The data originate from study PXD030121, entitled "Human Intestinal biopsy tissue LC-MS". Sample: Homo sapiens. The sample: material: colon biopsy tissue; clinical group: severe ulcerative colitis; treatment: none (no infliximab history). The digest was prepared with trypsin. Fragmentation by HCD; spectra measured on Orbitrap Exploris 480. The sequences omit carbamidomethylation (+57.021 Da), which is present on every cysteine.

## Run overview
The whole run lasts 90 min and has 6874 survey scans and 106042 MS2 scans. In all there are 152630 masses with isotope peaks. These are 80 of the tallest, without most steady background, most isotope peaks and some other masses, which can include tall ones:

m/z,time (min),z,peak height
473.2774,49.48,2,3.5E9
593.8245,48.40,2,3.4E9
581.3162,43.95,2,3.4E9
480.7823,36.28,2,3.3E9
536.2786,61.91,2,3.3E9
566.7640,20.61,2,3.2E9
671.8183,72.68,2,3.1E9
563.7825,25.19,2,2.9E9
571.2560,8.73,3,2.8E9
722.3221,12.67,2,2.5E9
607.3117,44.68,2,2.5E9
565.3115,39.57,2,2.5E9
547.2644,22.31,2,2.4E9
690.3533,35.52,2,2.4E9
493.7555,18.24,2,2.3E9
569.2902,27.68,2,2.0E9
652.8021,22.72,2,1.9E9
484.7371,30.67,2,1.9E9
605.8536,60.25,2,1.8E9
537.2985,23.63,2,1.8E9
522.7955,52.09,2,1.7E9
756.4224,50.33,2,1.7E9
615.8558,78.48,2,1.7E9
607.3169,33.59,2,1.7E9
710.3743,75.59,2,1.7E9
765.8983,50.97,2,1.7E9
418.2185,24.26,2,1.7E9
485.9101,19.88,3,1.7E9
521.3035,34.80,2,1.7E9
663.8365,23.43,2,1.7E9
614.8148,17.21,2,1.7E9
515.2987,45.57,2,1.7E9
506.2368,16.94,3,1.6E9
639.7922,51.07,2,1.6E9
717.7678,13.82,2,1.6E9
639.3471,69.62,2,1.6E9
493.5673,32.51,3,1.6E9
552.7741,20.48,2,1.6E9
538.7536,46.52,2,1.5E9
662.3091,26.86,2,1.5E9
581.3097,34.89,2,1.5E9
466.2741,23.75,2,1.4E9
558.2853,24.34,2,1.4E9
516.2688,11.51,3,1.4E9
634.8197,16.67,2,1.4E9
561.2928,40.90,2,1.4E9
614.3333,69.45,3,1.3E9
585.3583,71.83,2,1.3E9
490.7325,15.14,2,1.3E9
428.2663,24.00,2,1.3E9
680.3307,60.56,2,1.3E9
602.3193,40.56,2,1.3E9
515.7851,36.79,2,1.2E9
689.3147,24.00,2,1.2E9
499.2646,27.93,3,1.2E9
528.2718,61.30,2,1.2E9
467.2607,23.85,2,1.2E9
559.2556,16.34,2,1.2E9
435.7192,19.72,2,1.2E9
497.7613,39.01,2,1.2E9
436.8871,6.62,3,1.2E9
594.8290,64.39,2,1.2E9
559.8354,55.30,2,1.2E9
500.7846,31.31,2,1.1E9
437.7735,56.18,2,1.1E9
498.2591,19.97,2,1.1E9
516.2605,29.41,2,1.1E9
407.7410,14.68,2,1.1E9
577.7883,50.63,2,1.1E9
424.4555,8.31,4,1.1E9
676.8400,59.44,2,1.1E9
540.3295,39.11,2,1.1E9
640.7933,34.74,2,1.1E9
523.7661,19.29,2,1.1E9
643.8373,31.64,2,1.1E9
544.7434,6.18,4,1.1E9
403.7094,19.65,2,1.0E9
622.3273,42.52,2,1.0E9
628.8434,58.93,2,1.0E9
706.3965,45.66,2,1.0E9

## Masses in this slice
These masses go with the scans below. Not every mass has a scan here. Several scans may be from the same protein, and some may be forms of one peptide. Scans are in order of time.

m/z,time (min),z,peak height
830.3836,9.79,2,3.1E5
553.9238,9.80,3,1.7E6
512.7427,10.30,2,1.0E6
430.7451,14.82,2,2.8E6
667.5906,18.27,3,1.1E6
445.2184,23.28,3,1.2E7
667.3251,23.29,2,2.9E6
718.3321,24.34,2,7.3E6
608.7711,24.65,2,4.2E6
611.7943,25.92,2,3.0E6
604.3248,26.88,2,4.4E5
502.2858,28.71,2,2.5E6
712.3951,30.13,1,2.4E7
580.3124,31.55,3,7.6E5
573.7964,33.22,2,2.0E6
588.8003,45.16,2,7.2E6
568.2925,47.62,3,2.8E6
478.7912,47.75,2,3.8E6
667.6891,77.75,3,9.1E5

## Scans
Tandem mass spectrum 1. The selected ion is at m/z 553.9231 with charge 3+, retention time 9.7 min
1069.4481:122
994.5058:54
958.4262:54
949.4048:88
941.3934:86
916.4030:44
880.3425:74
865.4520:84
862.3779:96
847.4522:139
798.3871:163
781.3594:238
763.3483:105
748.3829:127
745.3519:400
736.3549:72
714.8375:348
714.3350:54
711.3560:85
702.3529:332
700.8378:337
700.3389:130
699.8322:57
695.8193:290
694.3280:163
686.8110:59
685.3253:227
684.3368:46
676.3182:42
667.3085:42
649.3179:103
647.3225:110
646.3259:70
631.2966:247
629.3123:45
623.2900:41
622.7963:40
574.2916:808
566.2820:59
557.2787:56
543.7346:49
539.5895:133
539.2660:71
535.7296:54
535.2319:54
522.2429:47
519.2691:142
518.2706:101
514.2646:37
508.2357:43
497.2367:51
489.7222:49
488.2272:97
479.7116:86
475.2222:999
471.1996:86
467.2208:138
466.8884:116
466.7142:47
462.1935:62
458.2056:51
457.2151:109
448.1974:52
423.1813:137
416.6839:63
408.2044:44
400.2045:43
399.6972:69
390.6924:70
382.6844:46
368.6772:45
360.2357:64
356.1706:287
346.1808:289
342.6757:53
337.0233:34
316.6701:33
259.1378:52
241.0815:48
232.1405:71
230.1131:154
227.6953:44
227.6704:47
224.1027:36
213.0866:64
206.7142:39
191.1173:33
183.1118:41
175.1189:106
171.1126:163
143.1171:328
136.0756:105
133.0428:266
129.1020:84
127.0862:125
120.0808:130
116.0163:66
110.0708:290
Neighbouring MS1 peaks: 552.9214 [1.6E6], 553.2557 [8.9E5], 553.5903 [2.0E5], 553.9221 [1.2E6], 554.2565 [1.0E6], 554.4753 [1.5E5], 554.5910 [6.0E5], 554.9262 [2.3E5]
Possible sequences: {"FAHPSK[+43.0058]SCQVENGR": 0.85}
Source protein: Muscleblind-like protein 1 (MBNL1, Q9NR56)
What each peak is:
  475.2222 y4
  574.2916 y5
  702.3529 y6
  110.0708 imm. H
  346.1808 y3
  356.1706 b3
  133.0428 imm. C(cam)
  781.3594 b7-NH3
  685.3253 y6-NH3
  694.3280 b6-NH3
  798.3871 b7
  423.1813 y7-NH3++
  120.0808 imm. F
  1069.4481 b9-NH3
  457.2151 y4-H2O
  175.1189 y1
  862.3779 y7
  949.4048 y8
  941.3934 b8-NH3
  479.7116 b8++
  471.1996 b8-NH3++
  711.3560 b6
  232.1405 y2
  390.6924 b7-H2O++
  399.6972 b7++
  535.7296 b9-NH3++ iso1
  958.4262 b8
  535.2319 b9-NH3++
  342.6757 y6-H2O++
  259.1378 internal SK[+43.0058]
  458.2056 y4-NH3
  543.7346 b9++
  522.2429 b5-H2O
  684.3368 y6-H2O
  191.1173 a2

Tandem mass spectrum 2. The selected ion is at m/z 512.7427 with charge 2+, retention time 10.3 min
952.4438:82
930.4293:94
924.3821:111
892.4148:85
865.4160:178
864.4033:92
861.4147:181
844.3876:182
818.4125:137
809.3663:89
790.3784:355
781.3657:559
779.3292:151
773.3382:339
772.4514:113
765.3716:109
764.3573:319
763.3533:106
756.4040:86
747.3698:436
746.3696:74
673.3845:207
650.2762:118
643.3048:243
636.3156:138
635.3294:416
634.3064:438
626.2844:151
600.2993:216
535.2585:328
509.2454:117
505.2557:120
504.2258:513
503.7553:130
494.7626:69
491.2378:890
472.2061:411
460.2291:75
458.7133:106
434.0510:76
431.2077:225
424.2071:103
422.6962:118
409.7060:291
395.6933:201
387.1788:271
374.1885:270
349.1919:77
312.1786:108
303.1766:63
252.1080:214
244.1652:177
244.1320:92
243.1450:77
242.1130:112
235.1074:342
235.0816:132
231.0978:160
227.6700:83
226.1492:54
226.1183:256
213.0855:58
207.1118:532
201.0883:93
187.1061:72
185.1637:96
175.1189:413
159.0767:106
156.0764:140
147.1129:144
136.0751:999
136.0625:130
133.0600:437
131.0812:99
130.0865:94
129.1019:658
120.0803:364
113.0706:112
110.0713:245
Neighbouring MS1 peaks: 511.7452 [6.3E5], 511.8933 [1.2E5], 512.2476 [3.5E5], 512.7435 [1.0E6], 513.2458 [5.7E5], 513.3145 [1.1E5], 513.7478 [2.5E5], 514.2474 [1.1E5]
Possible sequences: {"YAFK[+43.0058]CHR": 0.90}
Source protein: Mitotic checkpoint protein BUB3 (BUB3, O43684)
What each peak is:
  136.0751 imm. Y
  207.1118 a2
  504.2258 precursor-NH3++
  175.1189 y1
  472.2061 y3
  120.0803 imm. F
  790.3784 y5
  235.1074 b2
  535.2585 b4-H2O
  387.1788 y5-NH3++
  110.0713 imm. H
  643.3048 y4
  431.2077 y6++
  395.6933 y5++
  844.3876 y6-NH3
  861.4147 y6
  626.2844 y4-NH3
  422.6962 y6-NH3++
  312.1786 y2

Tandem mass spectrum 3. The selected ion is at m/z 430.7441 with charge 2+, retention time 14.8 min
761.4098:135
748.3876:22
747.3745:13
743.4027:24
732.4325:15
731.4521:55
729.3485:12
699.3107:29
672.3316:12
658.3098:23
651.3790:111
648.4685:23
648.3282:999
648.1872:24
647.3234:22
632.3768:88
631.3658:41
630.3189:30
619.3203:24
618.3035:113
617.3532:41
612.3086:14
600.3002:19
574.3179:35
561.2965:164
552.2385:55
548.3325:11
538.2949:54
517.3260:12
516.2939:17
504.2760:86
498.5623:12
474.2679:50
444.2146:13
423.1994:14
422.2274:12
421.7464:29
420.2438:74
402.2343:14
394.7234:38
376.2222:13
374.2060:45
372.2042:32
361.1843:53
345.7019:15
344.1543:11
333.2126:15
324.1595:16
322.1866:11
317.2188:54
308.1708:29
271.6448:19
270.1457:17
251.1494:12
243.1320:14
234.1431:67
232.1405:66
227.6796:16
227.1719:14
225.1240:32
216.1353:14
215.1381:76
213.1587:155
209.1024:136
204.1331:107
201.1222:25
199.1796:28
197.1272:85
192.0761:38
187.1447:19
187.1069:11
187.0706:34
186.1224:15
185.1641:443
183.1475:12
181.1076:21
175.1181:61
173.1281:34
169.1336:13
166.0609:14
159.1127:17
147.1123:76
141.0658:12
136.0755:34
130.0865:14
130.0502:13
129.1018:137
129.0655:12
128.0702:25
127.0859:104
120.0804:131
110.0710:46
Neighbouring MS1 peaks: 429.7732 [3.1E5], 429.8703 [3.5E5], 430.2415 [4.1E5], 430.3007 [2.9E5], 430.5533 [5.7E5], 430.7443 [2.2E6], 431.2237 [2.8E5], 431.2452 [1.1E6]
Possible sequences: {"VLSSIEGR": 0.99}
Source protein: Mitotic checkpoint protein BUB3 (BUB3, O43684)
What each peak is:
  648.3282 y6
  185.1641 a2
  561.2965 y5
  213.1587 b2
  761.4098 y7
  215.1381 internal IE-CO
  232.1405 y2
  175.1181 y1
  361.1843 y3
  474.2679 y4
  173.1281 internal LS-CO
  187.0706 internal EG
  372.2042 y7-H2O++
  225.1240 internal IE-H2O
  630.3189 y6-H2O
  201.1222 internal LS
  743.4027 y7-H2O
  243.1320 internal IE
  422.2274 precursor-NH3++
  344.1543 y3-NH3

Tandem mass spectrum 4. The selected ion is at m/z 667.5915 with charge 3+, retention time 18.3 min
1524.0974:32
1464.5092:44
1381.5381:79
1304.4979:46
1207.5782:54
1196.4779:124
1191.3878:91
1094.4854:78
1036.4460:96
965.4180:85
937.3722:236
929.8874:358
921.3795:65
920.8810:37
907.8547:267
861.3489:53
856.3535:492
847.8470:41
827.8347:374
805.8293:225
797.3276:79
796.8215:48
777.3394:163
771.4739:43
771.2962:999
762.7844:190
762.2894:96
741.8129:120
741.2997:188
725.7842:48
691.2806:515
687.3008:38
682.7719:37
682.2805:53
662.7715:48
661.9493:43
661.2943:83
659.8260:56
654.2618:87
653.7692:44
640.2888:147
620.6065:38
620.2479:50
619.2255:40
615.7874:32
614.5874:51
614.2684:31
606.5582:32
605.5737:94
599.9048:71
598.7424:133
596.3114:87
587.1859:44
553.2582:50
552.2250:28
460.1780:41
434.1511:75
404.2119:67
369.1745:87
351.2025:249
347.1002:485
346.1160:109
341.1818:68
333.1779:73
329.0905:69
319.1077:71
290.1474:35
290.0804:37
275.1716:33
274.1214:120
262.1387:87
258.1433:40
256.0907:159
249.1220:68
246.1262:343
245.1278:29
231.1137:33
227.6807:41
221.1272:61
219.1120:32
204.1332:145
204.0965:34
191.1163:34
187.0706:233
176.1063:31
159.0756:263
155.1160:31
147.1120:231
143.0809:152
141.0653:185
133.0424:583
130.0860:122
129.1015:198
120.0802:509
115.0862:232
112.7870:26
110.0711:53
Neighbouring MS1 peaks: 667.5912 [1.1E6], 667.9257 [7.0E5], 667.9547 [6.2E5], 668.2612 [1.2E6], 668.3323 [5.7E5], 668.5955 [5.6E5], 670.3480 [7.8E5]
Possible sequences: {"GECLCGQCVCHSSDFGK": 0.99}
Source protein: Integrin beta-3 (ITGB3, P05106)
What each peak is:
  771.2962 y13++
  133.0424 imm. C(cam)
  691.2806 y12++
  120.0802 imm. F
  347.1002 b3
  827.8347 y14++
  246.1262 internal CL-CO
  907.8547 y15++
  159.0756 a2
  351.2025 y3
  937.3722 y8
  187.0706 b2
  147.1120 y1
  129.1015 y1-H2O
  762.7844 y13-NH3++
  640.2888 y6
  204.1332 y2
  598.7424 y10++
  1196.4779 y10
  130.0860 y1-NH3
  274.1214 internal CL
  346.1160 internal CGQ
  1036.4460 y9
  762.2894 y13-H2O++
  605.5737 y15+++
  654.2618 y11-NH3++
  434.1511 internal CLC
  319.1077 a3
  329.0905 b3-H2O
  110.0711 imm. H
  682.2805 y12-H2O++
  553.2582 y5
  662.7715 y11++
  653.7692 y11-H2O++
  460.1780 b4
  290.0804 internal EC
  682.7719 y12-NH3++
  176.1063 y3++
  552.2250 y14+++

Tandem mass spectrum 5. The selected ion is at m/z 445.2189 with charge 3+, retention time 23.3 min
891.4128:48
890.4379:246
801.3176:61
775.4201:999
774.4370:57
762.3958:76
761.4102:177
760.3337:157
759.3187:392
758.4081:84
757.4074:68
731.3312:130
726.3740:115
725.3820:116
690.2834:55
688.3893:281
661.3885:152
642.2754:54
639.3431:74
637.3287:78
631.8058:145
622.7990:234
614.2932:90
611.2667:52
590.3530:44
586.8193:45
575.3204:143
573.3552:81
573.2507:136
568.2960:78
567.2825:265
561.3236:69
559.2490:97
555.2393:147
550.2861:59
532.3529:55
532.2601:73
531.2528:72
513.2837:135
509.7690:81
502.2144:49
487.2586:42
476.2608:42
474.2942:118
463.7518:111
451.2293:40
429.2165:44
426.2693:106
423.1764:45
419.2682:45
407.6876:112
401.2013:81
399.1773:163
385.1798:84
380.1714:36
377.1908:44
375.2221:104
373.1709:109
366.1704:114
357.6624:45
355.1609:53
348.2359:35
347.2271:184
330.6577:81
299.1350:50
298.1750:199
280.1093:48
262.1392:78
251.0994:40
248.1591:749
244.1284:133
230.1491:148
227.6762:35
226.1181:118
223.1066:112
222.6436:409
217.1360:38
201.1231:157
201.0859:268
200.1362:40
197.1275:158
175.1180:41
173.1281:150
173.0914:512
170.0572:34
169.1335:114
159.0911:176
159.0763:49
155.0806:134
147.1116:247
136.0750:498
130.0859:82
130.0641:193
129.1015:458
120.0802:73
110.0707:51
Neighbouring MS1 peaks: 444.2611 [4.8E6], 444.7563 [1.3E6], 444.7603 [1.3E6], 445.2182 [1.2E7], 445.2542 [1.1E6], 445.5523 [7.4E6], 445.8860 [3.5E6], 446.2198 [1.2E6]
Possible sequences: {"AEDKEWMPVTK": 0.99}
Source protein: Small ribosomal subunit protein uS5 (RPS2, P15880)
What each peak is:
  248.1591 y2
  173.0914 a2
  129.1015 y1-H2O
  222.6436 y4++
  759.3187 b6
  201.0859 b2
  567.2825 y9++
  147.1116 y1
  890.4379 y7
  622.7990 y10-H2O++
  298.1750 internal PVT
  347.2271 y3
  159.0911 imm. W
  230.1491 y2-H2O
  555.2393 b5-H2O
  631.8058 y10++
  575.3204 y5
  573.2507 b5
  731.3312 a6
  373.1709 internal EDK
  426.2693 y4-H2O
  559.2490 internal DKEW
  130.0859 y1-NH3
  509.7690 y8++
  355.1609 internal EDK-H2O
  502.2144 internal EDKE
  429.2165 internal MPVT
  380.1714 b6++

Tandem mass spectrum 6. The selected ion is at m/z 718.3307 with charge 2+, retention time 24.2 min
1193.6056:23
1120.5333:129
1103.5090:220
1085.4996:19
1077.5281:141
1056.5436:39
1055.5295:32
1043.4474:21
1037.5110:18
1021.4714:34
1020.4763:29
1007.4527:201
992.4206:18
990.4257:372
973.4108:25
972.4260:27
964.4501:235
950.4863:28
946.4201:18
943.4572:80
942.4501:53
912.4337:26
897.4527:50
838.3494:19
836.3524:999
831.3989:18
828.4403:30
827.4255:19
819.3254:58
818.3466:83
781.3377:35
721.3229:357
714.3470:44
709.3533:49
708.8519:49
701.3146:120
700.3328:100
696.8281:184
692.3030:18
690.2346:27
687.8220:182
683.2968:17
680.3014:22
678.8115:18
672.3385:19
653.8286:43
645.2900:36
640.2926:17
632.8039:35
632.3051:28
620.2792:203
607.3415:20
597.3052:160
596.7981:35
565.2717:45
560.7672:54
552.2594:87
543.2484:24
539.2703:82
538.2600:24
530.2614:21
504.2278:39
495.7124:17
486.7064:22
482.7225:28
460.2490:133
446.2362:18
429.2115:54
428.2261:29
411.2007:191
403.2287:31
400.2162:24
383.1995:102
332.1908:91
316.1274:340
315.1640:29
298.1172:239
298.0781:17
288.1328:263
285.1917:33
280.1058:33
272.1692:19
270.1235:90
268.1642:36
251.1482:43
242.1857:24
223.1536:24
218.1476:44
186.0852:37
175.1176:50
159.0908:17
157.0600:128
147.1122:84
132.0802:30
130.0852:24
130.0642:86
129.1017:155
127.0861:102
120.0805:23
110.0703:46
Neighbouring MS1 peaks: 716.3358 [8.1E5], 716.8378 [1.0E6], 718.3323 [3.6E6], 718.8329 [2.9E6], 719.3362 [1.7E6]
Possible sequences: {"EWLK[+43.0058]DTCGANAK": 0.90}
Source protein: Barrier-to-autointegration factor (BANF1, O75531)
What each peak is:
  836.3524 y8
  990.4257 y9-NH3
  721.3229 y7
  316.1274 b2
  288.1328 a2
  298.1172 b2-H2O
  1103.5090 y10-NH3
  620.2792 y6
  1007.4527 y9
  411.2007 b3-H2O
  129.1017 y1-H2O
  460.2490 y5
  1120.5333 y10
  332.1908 y3
  552.2594 y10-NH3++
  147.1122 y1
  818.3466 y8-H2O
  819.3254 y8-NH3
  560.7672 y10++
  429.2115 b3
  218.1476 y2
  504.2278 y9++
  186.0852 internal AN
  285.1917 internal LK[+43.0058]
  403.2287 y4
  315.1640 y3-NH3
  130.0852 y1-NH3
  400.2162 internal LK[+43.0058]D
  495.7124 y9-NH3++
  159.0908 imm. W

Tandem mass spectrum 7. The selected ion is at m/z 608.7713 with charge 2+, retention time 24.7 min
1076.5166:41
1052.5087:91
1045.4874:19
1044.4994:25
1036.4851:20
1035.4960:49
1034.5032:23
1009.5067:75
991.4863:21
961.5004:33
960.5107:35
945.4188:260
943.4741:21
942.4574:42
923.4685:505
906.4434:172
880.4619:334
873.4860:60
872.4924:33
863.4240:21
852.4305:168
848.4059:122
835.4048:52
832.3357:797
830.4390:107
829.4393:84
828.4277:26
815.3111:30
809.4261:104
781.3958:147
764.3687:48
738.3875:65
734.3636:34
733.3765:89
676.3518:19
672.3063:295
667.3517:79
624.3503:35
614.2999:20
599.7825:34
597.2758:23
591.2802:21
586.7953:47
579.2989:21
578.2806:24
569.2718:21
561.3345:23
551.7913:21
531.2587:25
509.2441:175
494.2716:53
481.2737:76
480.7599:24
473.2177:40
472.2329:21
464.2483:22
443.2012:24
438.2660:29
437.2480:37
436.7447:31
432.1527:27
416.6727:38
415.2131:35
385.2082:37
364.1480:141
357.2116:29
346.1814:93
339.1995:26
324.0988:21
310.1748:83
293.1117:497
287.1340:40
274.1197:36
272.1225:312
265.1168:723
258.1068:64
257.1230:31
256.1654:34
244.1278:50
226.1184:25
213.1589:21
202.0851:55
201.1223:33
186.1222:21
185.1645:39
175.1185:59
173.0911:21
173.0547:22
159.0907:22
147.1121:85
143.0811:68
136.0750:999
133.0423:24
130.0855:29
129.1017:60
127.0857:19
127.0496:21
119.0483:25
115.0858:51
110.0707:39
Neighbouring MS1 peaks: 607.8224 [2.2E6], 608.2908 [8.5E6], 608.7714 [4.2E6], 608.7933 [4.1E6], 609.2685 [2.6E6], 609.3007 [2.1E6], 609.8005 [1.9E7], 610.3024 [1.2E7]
Possible sequences: {"GDVICYYGNR": 0.99}
Source protein: Transport and Golgi organization protein 2 homolog (TANGO2, Q6ICL3)
What each peak is:
  136.0750 imm. Y
  832.3357 y6
  272.1225 b3
  672.3063 y5
  945.4188 y7
  509.2441 y4
  346.1814 y3
  175.1185 y1
  244.1278 a3
  473.2177 y7++
  416.6727 y6++
  385.2082 b4
  815.3111 y6-NH3
  357.2116 a4
  133.0423 imm. C(cam)
  173.0547 b2

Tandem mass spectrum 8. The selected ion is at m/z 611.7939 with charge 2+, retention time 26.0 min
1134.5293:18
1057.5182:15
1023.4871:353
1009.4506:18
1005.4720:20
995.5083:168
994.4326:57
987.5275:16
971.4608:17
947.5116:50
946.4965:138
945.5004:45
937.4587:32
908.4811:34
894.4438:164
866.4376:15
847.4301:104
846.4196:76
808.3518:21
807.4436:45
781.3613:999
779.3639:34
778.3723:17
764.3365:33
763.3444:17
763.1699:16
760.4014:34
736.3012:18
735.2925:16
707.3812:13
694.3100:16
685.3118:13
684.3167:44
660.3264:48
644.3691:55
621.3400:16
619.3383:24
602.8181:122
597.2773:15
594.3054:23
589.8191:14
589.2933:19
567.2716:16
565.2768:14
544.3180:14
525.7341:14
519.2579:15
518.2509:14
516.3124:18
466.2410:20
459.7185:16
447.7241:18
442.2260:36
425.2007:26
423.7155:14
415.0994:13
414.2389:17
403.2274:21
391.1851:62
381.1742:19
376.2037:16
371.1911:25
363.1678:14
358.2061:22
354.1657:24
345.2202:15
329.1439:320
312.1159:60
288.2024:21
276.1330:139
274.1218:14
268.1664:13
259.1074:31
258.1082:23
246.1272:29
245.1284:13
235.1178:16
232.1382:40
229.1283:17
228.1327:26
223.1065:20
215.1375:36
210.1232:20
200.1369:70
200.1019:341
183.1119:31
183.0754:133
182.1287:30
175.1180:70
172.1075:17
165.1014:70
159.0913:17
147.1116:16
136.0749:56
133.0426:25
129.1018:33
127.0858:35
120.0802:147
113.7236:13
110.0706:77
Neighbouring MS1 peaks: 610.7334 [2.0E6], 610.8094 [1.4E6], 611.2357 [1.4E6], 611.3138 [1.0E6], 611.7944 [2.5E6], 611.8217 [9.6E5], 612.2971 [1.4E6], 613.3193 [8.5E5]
Possible sequences: {"AQELPSMYQR": 0.99}
Source protein: Prohibitin-2 (PHB2, Q99623)
What each peak is:
  781.3613 y6
  1023.4871 y8
  200.1019 b2
  329.1439 b3
  894.4438 y7
  183.0754 b2-NH3
  175.1180 y1
  391.1851 y6++
  312.1159 b3-NH3
  136.0749 imm. Y
  442.2260 b4
  764.3365 y6-NH3
  425.2007 b4-NH3
  371.1911 internal QEL
  258.1082 internal QE
  1005.4720 y8-H2O
  466.2410 y3
  447.7241 y7++
  172.1075 a2
  763.3444 y6-H2O
  567.2716 y9-H2O++
  597.2773 y4

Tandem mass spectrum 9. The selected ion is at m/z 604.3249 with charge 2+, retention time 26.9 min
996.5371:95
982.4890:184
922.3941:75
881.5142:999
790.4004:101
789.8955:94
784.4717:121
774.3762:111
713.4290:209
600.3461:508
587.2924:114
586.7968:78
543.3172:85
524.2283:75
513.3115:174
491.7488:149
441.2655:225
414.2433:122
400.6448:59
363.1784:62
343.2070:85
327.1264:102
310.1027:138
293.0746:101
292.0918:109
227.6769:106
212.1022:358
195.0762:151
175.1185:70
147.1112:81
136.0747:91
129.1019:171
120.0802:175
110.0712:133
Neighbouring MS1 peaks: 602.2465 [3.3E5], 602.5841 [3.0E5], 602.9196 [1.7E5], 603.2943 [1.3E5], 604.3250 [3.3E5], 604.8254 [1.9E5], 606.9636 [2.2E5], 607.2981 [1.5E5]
Possible sequences: {"NPDPAISVAPAR": 0.99}
Source protein: Zinc finger protein 688 (ZNF688, P0C7X2)
What each peak is:
  881.5142 y9
  600.3461 y6
  212.1022 b2
  441.2655 y9++
  713.4290 y7
  513.3115 y5
  195.0762 b2-NH3
  310.1027 b3-NH3
  414.2433 y4
  784.4717 y8
  327.1264 b3
  996.5371 y10
  343.2070 y3
  175.1185 y1

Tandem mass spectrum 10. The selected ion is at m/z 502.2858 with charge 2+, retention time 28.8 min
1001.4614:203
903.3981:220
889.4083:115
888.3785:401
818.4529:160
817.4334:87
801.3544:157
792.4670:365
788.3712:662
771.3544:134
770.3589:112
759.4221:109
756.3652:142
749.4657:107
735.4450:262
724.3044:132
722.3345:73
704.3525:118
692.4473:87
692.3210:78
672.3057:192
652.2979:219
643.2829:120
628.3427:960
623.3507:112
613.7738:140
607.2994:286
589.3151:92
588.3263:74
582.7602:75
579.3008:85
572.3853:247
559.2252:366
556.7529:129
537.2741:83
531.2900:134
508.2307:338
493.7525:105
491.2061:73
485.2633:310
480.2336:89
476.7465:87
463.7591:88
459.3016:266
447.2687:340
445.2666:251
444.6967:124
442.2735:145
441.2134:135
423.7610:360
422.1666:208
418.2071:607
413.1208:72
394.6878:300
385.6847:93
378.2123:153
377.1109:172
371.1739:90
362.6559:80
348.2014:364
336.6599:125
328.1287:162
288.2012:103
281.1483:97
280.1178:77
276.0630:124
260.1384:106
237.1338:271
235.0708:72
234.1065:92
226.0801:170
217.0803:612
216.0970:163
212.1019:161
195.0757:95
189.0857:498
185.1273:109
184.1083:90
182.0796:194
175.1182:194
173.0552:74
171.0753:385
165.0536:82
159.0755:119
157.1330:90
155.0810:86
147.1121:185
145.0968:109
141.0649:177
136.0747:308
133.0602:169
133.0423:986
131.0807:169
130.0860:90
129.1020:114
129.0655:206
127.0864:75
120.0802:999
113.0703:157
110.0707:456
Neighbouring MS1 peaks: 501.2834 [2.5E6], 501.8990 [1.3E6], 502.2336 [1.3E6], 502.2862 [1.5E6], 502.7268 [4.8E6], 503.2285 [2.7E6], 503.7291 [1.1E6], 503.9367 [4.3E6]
Possible sequences: {"NPGYIK[+43.0058]LR": 0.40}
Source protein: Prohibitin-2 (PHB2, Q99623), if the peptide is right
What each peak is:
  792.4670 y6
  136.0747 imm. Y
  459.3016 y3
  735.4450 y5
  445.2666 y7++
  572.3853 y4
  175.1182 y1
  212.1019 b2
  442.2735 y3-NH3
  288.2012 y2
  195.0757 b2-NH3
  184.1083 a2

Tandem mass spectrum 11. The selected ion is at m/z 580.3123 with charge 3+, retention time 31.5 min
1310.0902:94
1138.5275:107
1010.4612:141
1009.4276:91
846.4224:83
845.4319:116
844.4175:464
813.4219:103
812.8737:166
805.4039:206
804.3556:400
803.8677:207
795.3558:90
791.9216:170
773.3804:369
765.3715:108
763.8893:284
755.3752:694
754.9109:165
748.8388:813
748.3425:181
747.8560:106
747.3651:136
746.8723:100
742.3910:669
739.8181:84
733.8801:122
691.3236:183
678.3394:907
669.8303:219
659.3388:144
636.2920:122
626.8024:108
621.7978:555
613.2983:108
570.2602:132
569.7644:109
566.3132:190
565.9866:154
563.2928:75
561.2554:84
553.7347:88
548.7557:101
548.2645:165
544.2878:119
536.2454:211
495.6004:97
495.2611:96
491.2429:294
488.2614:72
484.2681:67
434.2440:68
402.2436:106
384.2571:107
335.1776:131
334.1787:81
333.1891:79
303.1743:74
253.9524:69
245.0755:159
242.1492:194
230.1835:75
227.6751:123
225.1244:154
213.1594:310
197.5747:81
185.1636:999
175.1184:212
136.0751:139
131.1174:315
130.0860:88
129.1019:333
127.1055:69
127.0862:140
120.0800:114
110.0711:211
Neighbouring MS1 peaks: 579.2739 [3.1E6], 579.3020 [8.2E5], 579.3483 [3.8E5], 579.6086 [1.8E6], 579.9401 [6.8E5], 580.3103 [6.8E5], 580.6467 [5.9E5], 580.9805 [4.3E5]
Possible sequences: {"LVK[+43.0058]LFNHANQEVQR": 0.90}
Source protein: Plakophilin-3 (PKP3, Q9Y446)
What each peak is:
  185.1636 a2
  678.3394 y11++
  755.3752 y6-H2O
  621.7978 y10++
  844.4175 y7
  773.3804 y6
  213.1594 b2
  491.2429 y8++
  763.8893 y12++
  669.8303 y11-NH3++
  175.1184 y1
  110.0711 imm. H
  548.2645 y9++
  659.3388 y5
  120.0800 imm. F
  384.2571 b3
  402.2436 y3
  813.4219 y13++
  303.1743 y2

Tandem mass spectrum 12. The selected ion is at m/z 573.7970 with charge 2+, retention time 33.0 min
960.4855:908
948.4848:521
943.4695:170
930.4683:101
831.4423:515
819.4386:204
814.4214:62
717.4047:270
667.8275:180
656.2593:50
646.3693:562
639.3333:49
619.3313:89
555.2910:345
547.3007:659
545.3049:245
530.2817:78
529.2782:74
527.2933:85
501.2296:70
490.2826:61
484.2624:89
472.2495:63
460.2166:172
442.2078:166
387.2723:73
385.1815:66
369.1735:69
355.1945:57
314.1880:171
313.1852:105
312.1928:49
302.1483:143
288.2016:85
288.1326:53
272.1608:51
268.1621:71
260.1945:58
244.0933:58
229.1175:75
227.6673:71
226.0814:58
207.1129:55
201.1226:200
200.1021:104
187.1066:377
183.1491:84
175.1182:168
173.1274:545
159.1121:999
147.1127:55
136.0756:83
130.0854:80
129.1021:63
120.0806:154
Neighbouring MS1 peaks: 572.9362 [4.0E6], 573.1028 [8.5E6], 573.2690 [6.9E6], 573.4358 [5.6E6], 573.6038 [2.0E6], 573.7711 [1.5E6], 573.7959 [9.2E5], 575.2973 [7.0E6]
Possible sequences: {"SVENAVCVLR": 0.99}
Source protein: Plakophilin-3 (PKP3, Q9Y446)
What each peak is:
  159.1121 a2
  960.4855 y8
  547.3007 y4
  646.3693 y5
  831.4423 y7
  187.1066 b2
  717.4047 y6
  201.1226 internal VE-CO
  943.4695 y8-NH3
  175.1182 y1
  288.2016 y2
  530.2817 y9++
  229.1175 internal VE
  387.2723 y3
  501.2296 b5
  814.4214 y7-NH3
  244.0933 internal EN
  226.0814 internal EN-H2O

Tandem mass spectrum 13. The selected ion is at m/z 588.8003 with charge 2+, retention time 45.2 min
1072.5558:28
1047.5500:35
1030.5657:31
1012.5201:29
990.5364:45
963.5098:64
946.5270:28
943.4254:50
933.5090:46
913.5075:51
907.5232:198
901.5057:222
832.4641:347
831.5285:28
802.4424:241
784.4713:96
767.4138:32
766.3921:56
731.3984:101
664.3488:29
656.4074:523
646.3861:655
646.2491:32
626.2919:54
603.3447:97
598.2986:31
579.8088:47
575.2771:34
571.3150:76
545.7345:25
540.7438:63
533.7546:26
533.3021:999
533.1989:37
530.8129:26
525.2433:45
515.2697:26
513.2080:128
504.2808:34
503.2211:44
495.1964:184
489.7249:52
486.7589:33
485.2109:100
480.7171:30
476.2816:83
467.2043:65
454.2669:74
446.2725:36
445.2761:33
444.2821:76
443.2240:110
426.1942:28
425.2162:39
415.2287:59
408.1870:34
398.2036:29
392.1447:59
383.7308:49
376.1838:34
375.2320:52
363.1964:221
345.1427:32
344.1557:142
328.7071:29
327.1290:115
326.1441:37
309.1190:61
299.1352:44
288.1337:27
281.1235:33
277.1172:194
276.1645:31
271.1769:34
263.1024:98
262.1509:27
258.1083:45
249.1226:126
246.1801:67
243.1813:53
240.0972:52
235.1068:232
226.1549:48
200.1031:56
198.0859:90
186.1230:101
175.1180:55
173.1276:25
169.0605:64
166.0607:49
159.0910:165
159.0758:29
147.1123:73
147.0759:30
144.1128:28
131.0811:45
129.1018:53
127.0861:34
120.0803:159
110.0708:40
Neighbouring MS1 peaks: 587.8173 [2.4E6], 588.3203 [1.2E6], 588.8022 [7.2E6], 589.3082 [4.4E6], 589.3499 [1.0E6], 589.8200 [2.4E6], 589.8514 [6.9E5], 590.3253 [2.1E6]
Possible sequences: {"EGGTWLGISTR": 0.99}
Source protein: Transport and Golgi organization protein 2 homolog (TANGO2, Q6ICL3)
What each peak is:
  533.3021 y5
  646.3861 y6
  832.4641 y7
  363.1964 y3
  159.0910 imm. W
  513.2080 b5-H2O
  327.1290 b4-H2O
  476.2816 y4
  169.0605 b2-H2O
  175.1180 y1
  626.2919 b6-H2O
  933.5090 y8
  990.5364 y9
  1047.5500 y10
  486.7589 y9-H2O++
  345.1427 b4
  276.1645 y2
  159.0758 a2
  515.2697 y10-H2O++
Likely also present: FEVAQVESLR (2+), giving b2 277.1172, y3 375.2320, b3 376.1838, b5 575.2771, y5 603.3447, y6 731.3984, y7 802.4424, y8 901.5057

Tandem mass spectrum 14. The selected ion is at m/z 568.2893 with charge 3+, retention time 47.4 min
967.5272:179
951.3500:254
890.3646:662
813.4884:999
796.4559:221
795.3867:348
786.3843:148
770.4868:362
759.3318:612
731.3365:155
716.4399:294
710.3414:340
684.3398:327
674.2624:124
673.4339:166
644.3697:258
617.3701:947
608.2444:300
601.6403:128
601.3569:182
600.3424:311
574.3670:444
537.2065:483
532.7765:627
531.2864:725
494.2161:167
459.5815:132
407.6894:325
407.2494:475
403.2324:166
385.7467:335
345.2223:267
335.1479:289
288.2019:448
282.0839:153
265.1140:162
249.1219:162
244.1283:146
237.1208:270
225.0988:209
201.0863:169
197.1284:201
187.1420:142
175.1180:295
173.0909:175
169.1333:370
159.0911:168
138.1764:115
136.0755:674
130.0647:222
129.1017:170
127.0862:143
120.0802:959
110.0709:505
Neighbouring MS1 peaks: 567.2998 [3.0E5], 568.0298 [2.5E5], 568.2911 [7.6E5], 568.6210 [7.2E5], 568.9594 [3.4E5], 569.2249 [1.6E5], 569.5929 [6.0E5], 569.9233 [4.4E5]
Against scan 5, the neutral mass is about 369.21 Da heavier. Shared peaks include that scan's b2 and b6. Shifted by that mass, divided by the ion's charge: scan 5's y2 to 617.3701 (y5 here), y3 to 716.4399 (y6 here), y4++ to 407.2494 (y7++ here).
Possible sequences: {"AEDKEWMPVTK[+43.0058]LGR": 0.90}
Source protein: Small ribosomal subunit protein uS5 (RPS2, P15880)
What each peak is:
  813.4884 y7
  617.3701 y5
  890.3646 b7
  759.3318 b6
  407.2494 y7++
  600.3424 y5-NH3
  175.1180 y1
  716.4399 y6
  345.2223 y3
  796.4559 y7-NH3
  173.0909 a2
  201.0863 b2
  159.0911 imm. W
  494.2161 b8++
  731.3365 a6

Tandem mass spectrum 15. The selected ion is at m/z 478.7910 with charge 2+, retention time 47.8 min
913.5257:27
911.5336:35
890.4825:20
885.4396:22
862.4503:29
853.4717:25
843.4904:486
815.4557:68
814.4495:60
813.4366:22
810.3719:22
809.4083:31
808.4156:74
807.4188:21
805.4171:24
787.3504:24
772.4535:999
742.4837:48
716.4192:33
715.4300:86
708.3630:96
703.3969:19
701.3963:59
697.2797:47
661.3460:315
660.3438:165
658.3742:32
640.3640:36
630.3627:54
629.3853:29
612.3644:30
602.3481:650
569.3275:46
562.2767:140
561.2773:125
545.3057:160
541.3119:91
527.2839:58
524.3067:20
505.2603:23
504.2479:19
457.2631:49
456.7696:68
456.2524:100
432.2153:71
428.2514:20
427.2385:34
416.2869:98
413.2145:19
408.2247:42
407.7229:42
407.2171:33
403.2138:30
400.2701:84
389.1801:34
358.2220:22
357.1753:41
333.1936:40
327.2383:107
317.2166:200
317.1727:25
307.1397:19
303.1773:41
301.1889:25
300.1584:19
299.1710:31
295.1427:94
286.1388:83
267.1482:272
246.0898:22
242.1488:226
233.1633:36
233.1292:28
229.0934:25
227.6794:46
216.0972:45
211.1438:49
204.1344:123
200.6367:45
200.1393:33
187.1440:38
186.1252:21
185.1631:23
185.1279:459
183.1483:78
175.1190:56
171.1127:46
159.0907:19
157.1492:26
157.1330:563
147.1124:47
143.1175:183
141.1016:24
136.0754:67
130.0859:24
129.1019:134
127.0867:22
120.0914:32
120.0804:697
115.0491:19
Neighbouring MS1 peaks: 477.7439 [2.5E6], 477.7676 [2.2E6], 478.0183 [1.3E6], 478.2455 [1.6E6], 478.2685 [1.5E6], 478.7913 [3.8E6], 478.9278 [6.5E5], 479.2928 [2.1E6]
Possible sequences: {"LAGIGEVLGK": 0.99}
Source protein: Barrier-to-autointegration factor (BANF1, O75531)
What each peak is:
  772.4535 y8
  602.3481 y6
  157.1330 a2
  843.4904 y9
  185.1279 b2
  242.1488 b3
  317.2166 y3
  143.1175 internal GI-CO
  129.1019 y1-H2O
  204.1344 y2
  416.2869 y4
  715.4300 y7
  286.1388 internal GEV
  147.1124 y1
  171.1127 internal GI
  357.1753 internal GIGE
  640.3640 b7
  299.1710 internal AGIG
  130.0859 y1-NH3
  358.2220 y7++

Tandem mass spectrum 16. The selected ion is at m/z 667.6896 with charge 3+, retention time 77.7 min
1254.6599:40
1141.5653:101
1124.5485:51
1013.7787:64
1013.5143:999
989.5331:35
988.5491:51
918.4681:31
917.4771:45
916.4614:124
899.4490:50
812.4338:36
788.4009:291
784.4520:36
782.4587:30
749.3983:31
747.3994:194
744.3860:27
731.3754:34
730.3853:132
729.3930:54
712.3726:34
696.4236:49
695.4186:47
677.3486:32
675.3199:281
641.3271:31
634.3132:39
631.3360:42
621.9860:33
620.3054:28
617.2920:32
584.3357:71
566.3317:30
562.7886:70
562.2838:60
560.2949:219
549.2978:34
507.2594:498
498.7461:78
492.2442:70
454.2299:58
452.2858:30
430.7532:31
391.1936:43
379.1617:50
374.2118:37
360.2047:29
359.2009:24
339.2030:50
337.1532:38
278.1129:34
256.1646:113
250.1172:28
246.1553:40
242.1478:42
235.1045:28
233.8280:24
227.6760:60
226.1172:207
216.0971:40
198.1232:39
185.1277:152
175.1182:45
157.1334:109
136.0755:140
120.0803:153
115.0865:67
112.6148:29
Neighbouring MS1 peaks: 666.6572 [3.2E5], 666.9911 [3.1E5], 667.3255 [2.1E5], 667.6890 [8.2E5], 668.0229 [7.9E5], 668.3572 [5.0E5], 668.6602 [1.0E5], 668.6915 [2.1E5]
Possible sequences: {"LAALTNYLQPQLDWQAR": 0.99}
Source protein: Transport and Golgi organization protein 2 homolog (TANGO2, Q6ICL3)
What each peak is:
  1013.5143 y8
  507.2594 y8++
  788.4009 y6
  675.3199 y5
  560.2949 y4
  226.1172 internal QP
  747.3994 b7
  185.1277 b2
  136.0755 imm. Y
  916.4614 y7
  256.1646 b3
  157.1334 a2
  1141.5653 y9
  498.7461 y8-NH3++
  584.3357 b6
  492.2442 internal LTNY
  562.7886 y9-H2O++ iso1
  562.2838 y9-H2O++
  454.2299 internal PQLD
  729.3930 b7-H2O
  988.5491 b9
  1124.5485 y9-NH3
  339.2030 internal LQP
  379.1617 internal TNY
  175.1182 y1
  391.1936 internal NYL
  242.1478 internal LQ
  216.0971 internal TN
  246.1553 y2
  1254.6599 y10
  198.1232 internal QP-CO
  374.2118 y3
  278.1129 internal NY
  452.2858 b5-H2O
  566.3317 b6-H2O
  250.1172 internal NY-CO

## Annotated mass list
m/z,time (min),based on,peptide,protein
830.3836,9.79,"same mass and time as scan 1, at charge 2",FAHPSK[+43.0058]SCQVENGR,MBNL1
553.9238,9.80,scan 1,FAHPSK[+43.0058]SCQVENGR,MBNL1
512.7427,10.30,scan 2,YAFK[+43.0058]CHR,BUB3
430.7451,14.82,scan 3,VLSSIEGR,BUB3
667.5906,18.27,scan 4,GECLCGQCVCHSSDFGK,ITGB3
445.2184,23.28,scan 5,AEDKEWMPVTK,RPS2
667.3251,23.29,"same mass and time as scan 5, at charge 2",AEDKEWMPVTK,RPS2
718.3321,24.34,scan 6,EWLK[+43.0058]DTCGANAK,BANF1
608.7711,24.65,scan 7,GDVICYYGNR,TANGO2
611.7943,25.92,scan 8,AQELPSMYQR,PHB2
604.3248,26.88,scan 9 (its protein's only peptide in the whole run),NPDPAISVAPAR,ZNF688 (rests on one peptide)
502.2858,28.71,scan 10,NPGYIK[+43.0058]LR (only a guess),"PHB2, if the peptide is right"
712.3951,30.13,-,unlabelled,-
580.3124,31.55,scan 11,LVK[+43.0058]LFNHANQEVQR,PKP3
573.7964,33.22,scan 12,SVENAVCVLR,PKP3
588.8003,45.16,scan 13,EGGTWLGISTR,TANGO2
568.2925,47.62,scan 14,AEDKEWMPVTK[+43.0058]LGR,RPS2
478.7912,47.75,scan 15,LAGIGEVLGK,BANF1
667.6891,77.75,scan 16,LAALTNYLQPQLDWQAR,TANGO2

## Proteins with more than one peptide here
- Scans 2 and 3: 2 peptides of Mitotic checkpoint protein BUB3 (BUB3, O43684). These scans cover residues 195-202 and 219-225 of its 328 residues.
- Scans 5 and 14: 2 peptides of Small ribosomal subunit protein uS5 (RPS2, P15880). These scans cover residues 55-68 of its 293 residues.
- Scans 6 and 15: 2 peptides of Barrier-to-autointegration factor (BANF1, O75531). These scans cover residues 23-32 and 61-72 of its 89 residues.
- Scans 7, 13 and 16: 3 peptides of Transport and Golgi organization protein 2 homolog (TANGO2, Q6ICL3). These scans cover residues 57-67, 70-86 and 131-140 of its 276 residues.
- Scans 11 and 12: 2 peptides of Plakophilin-3 (PKP3, Q9Y446). These scans cover residues 366-379 and 523-532 of its 797 residues.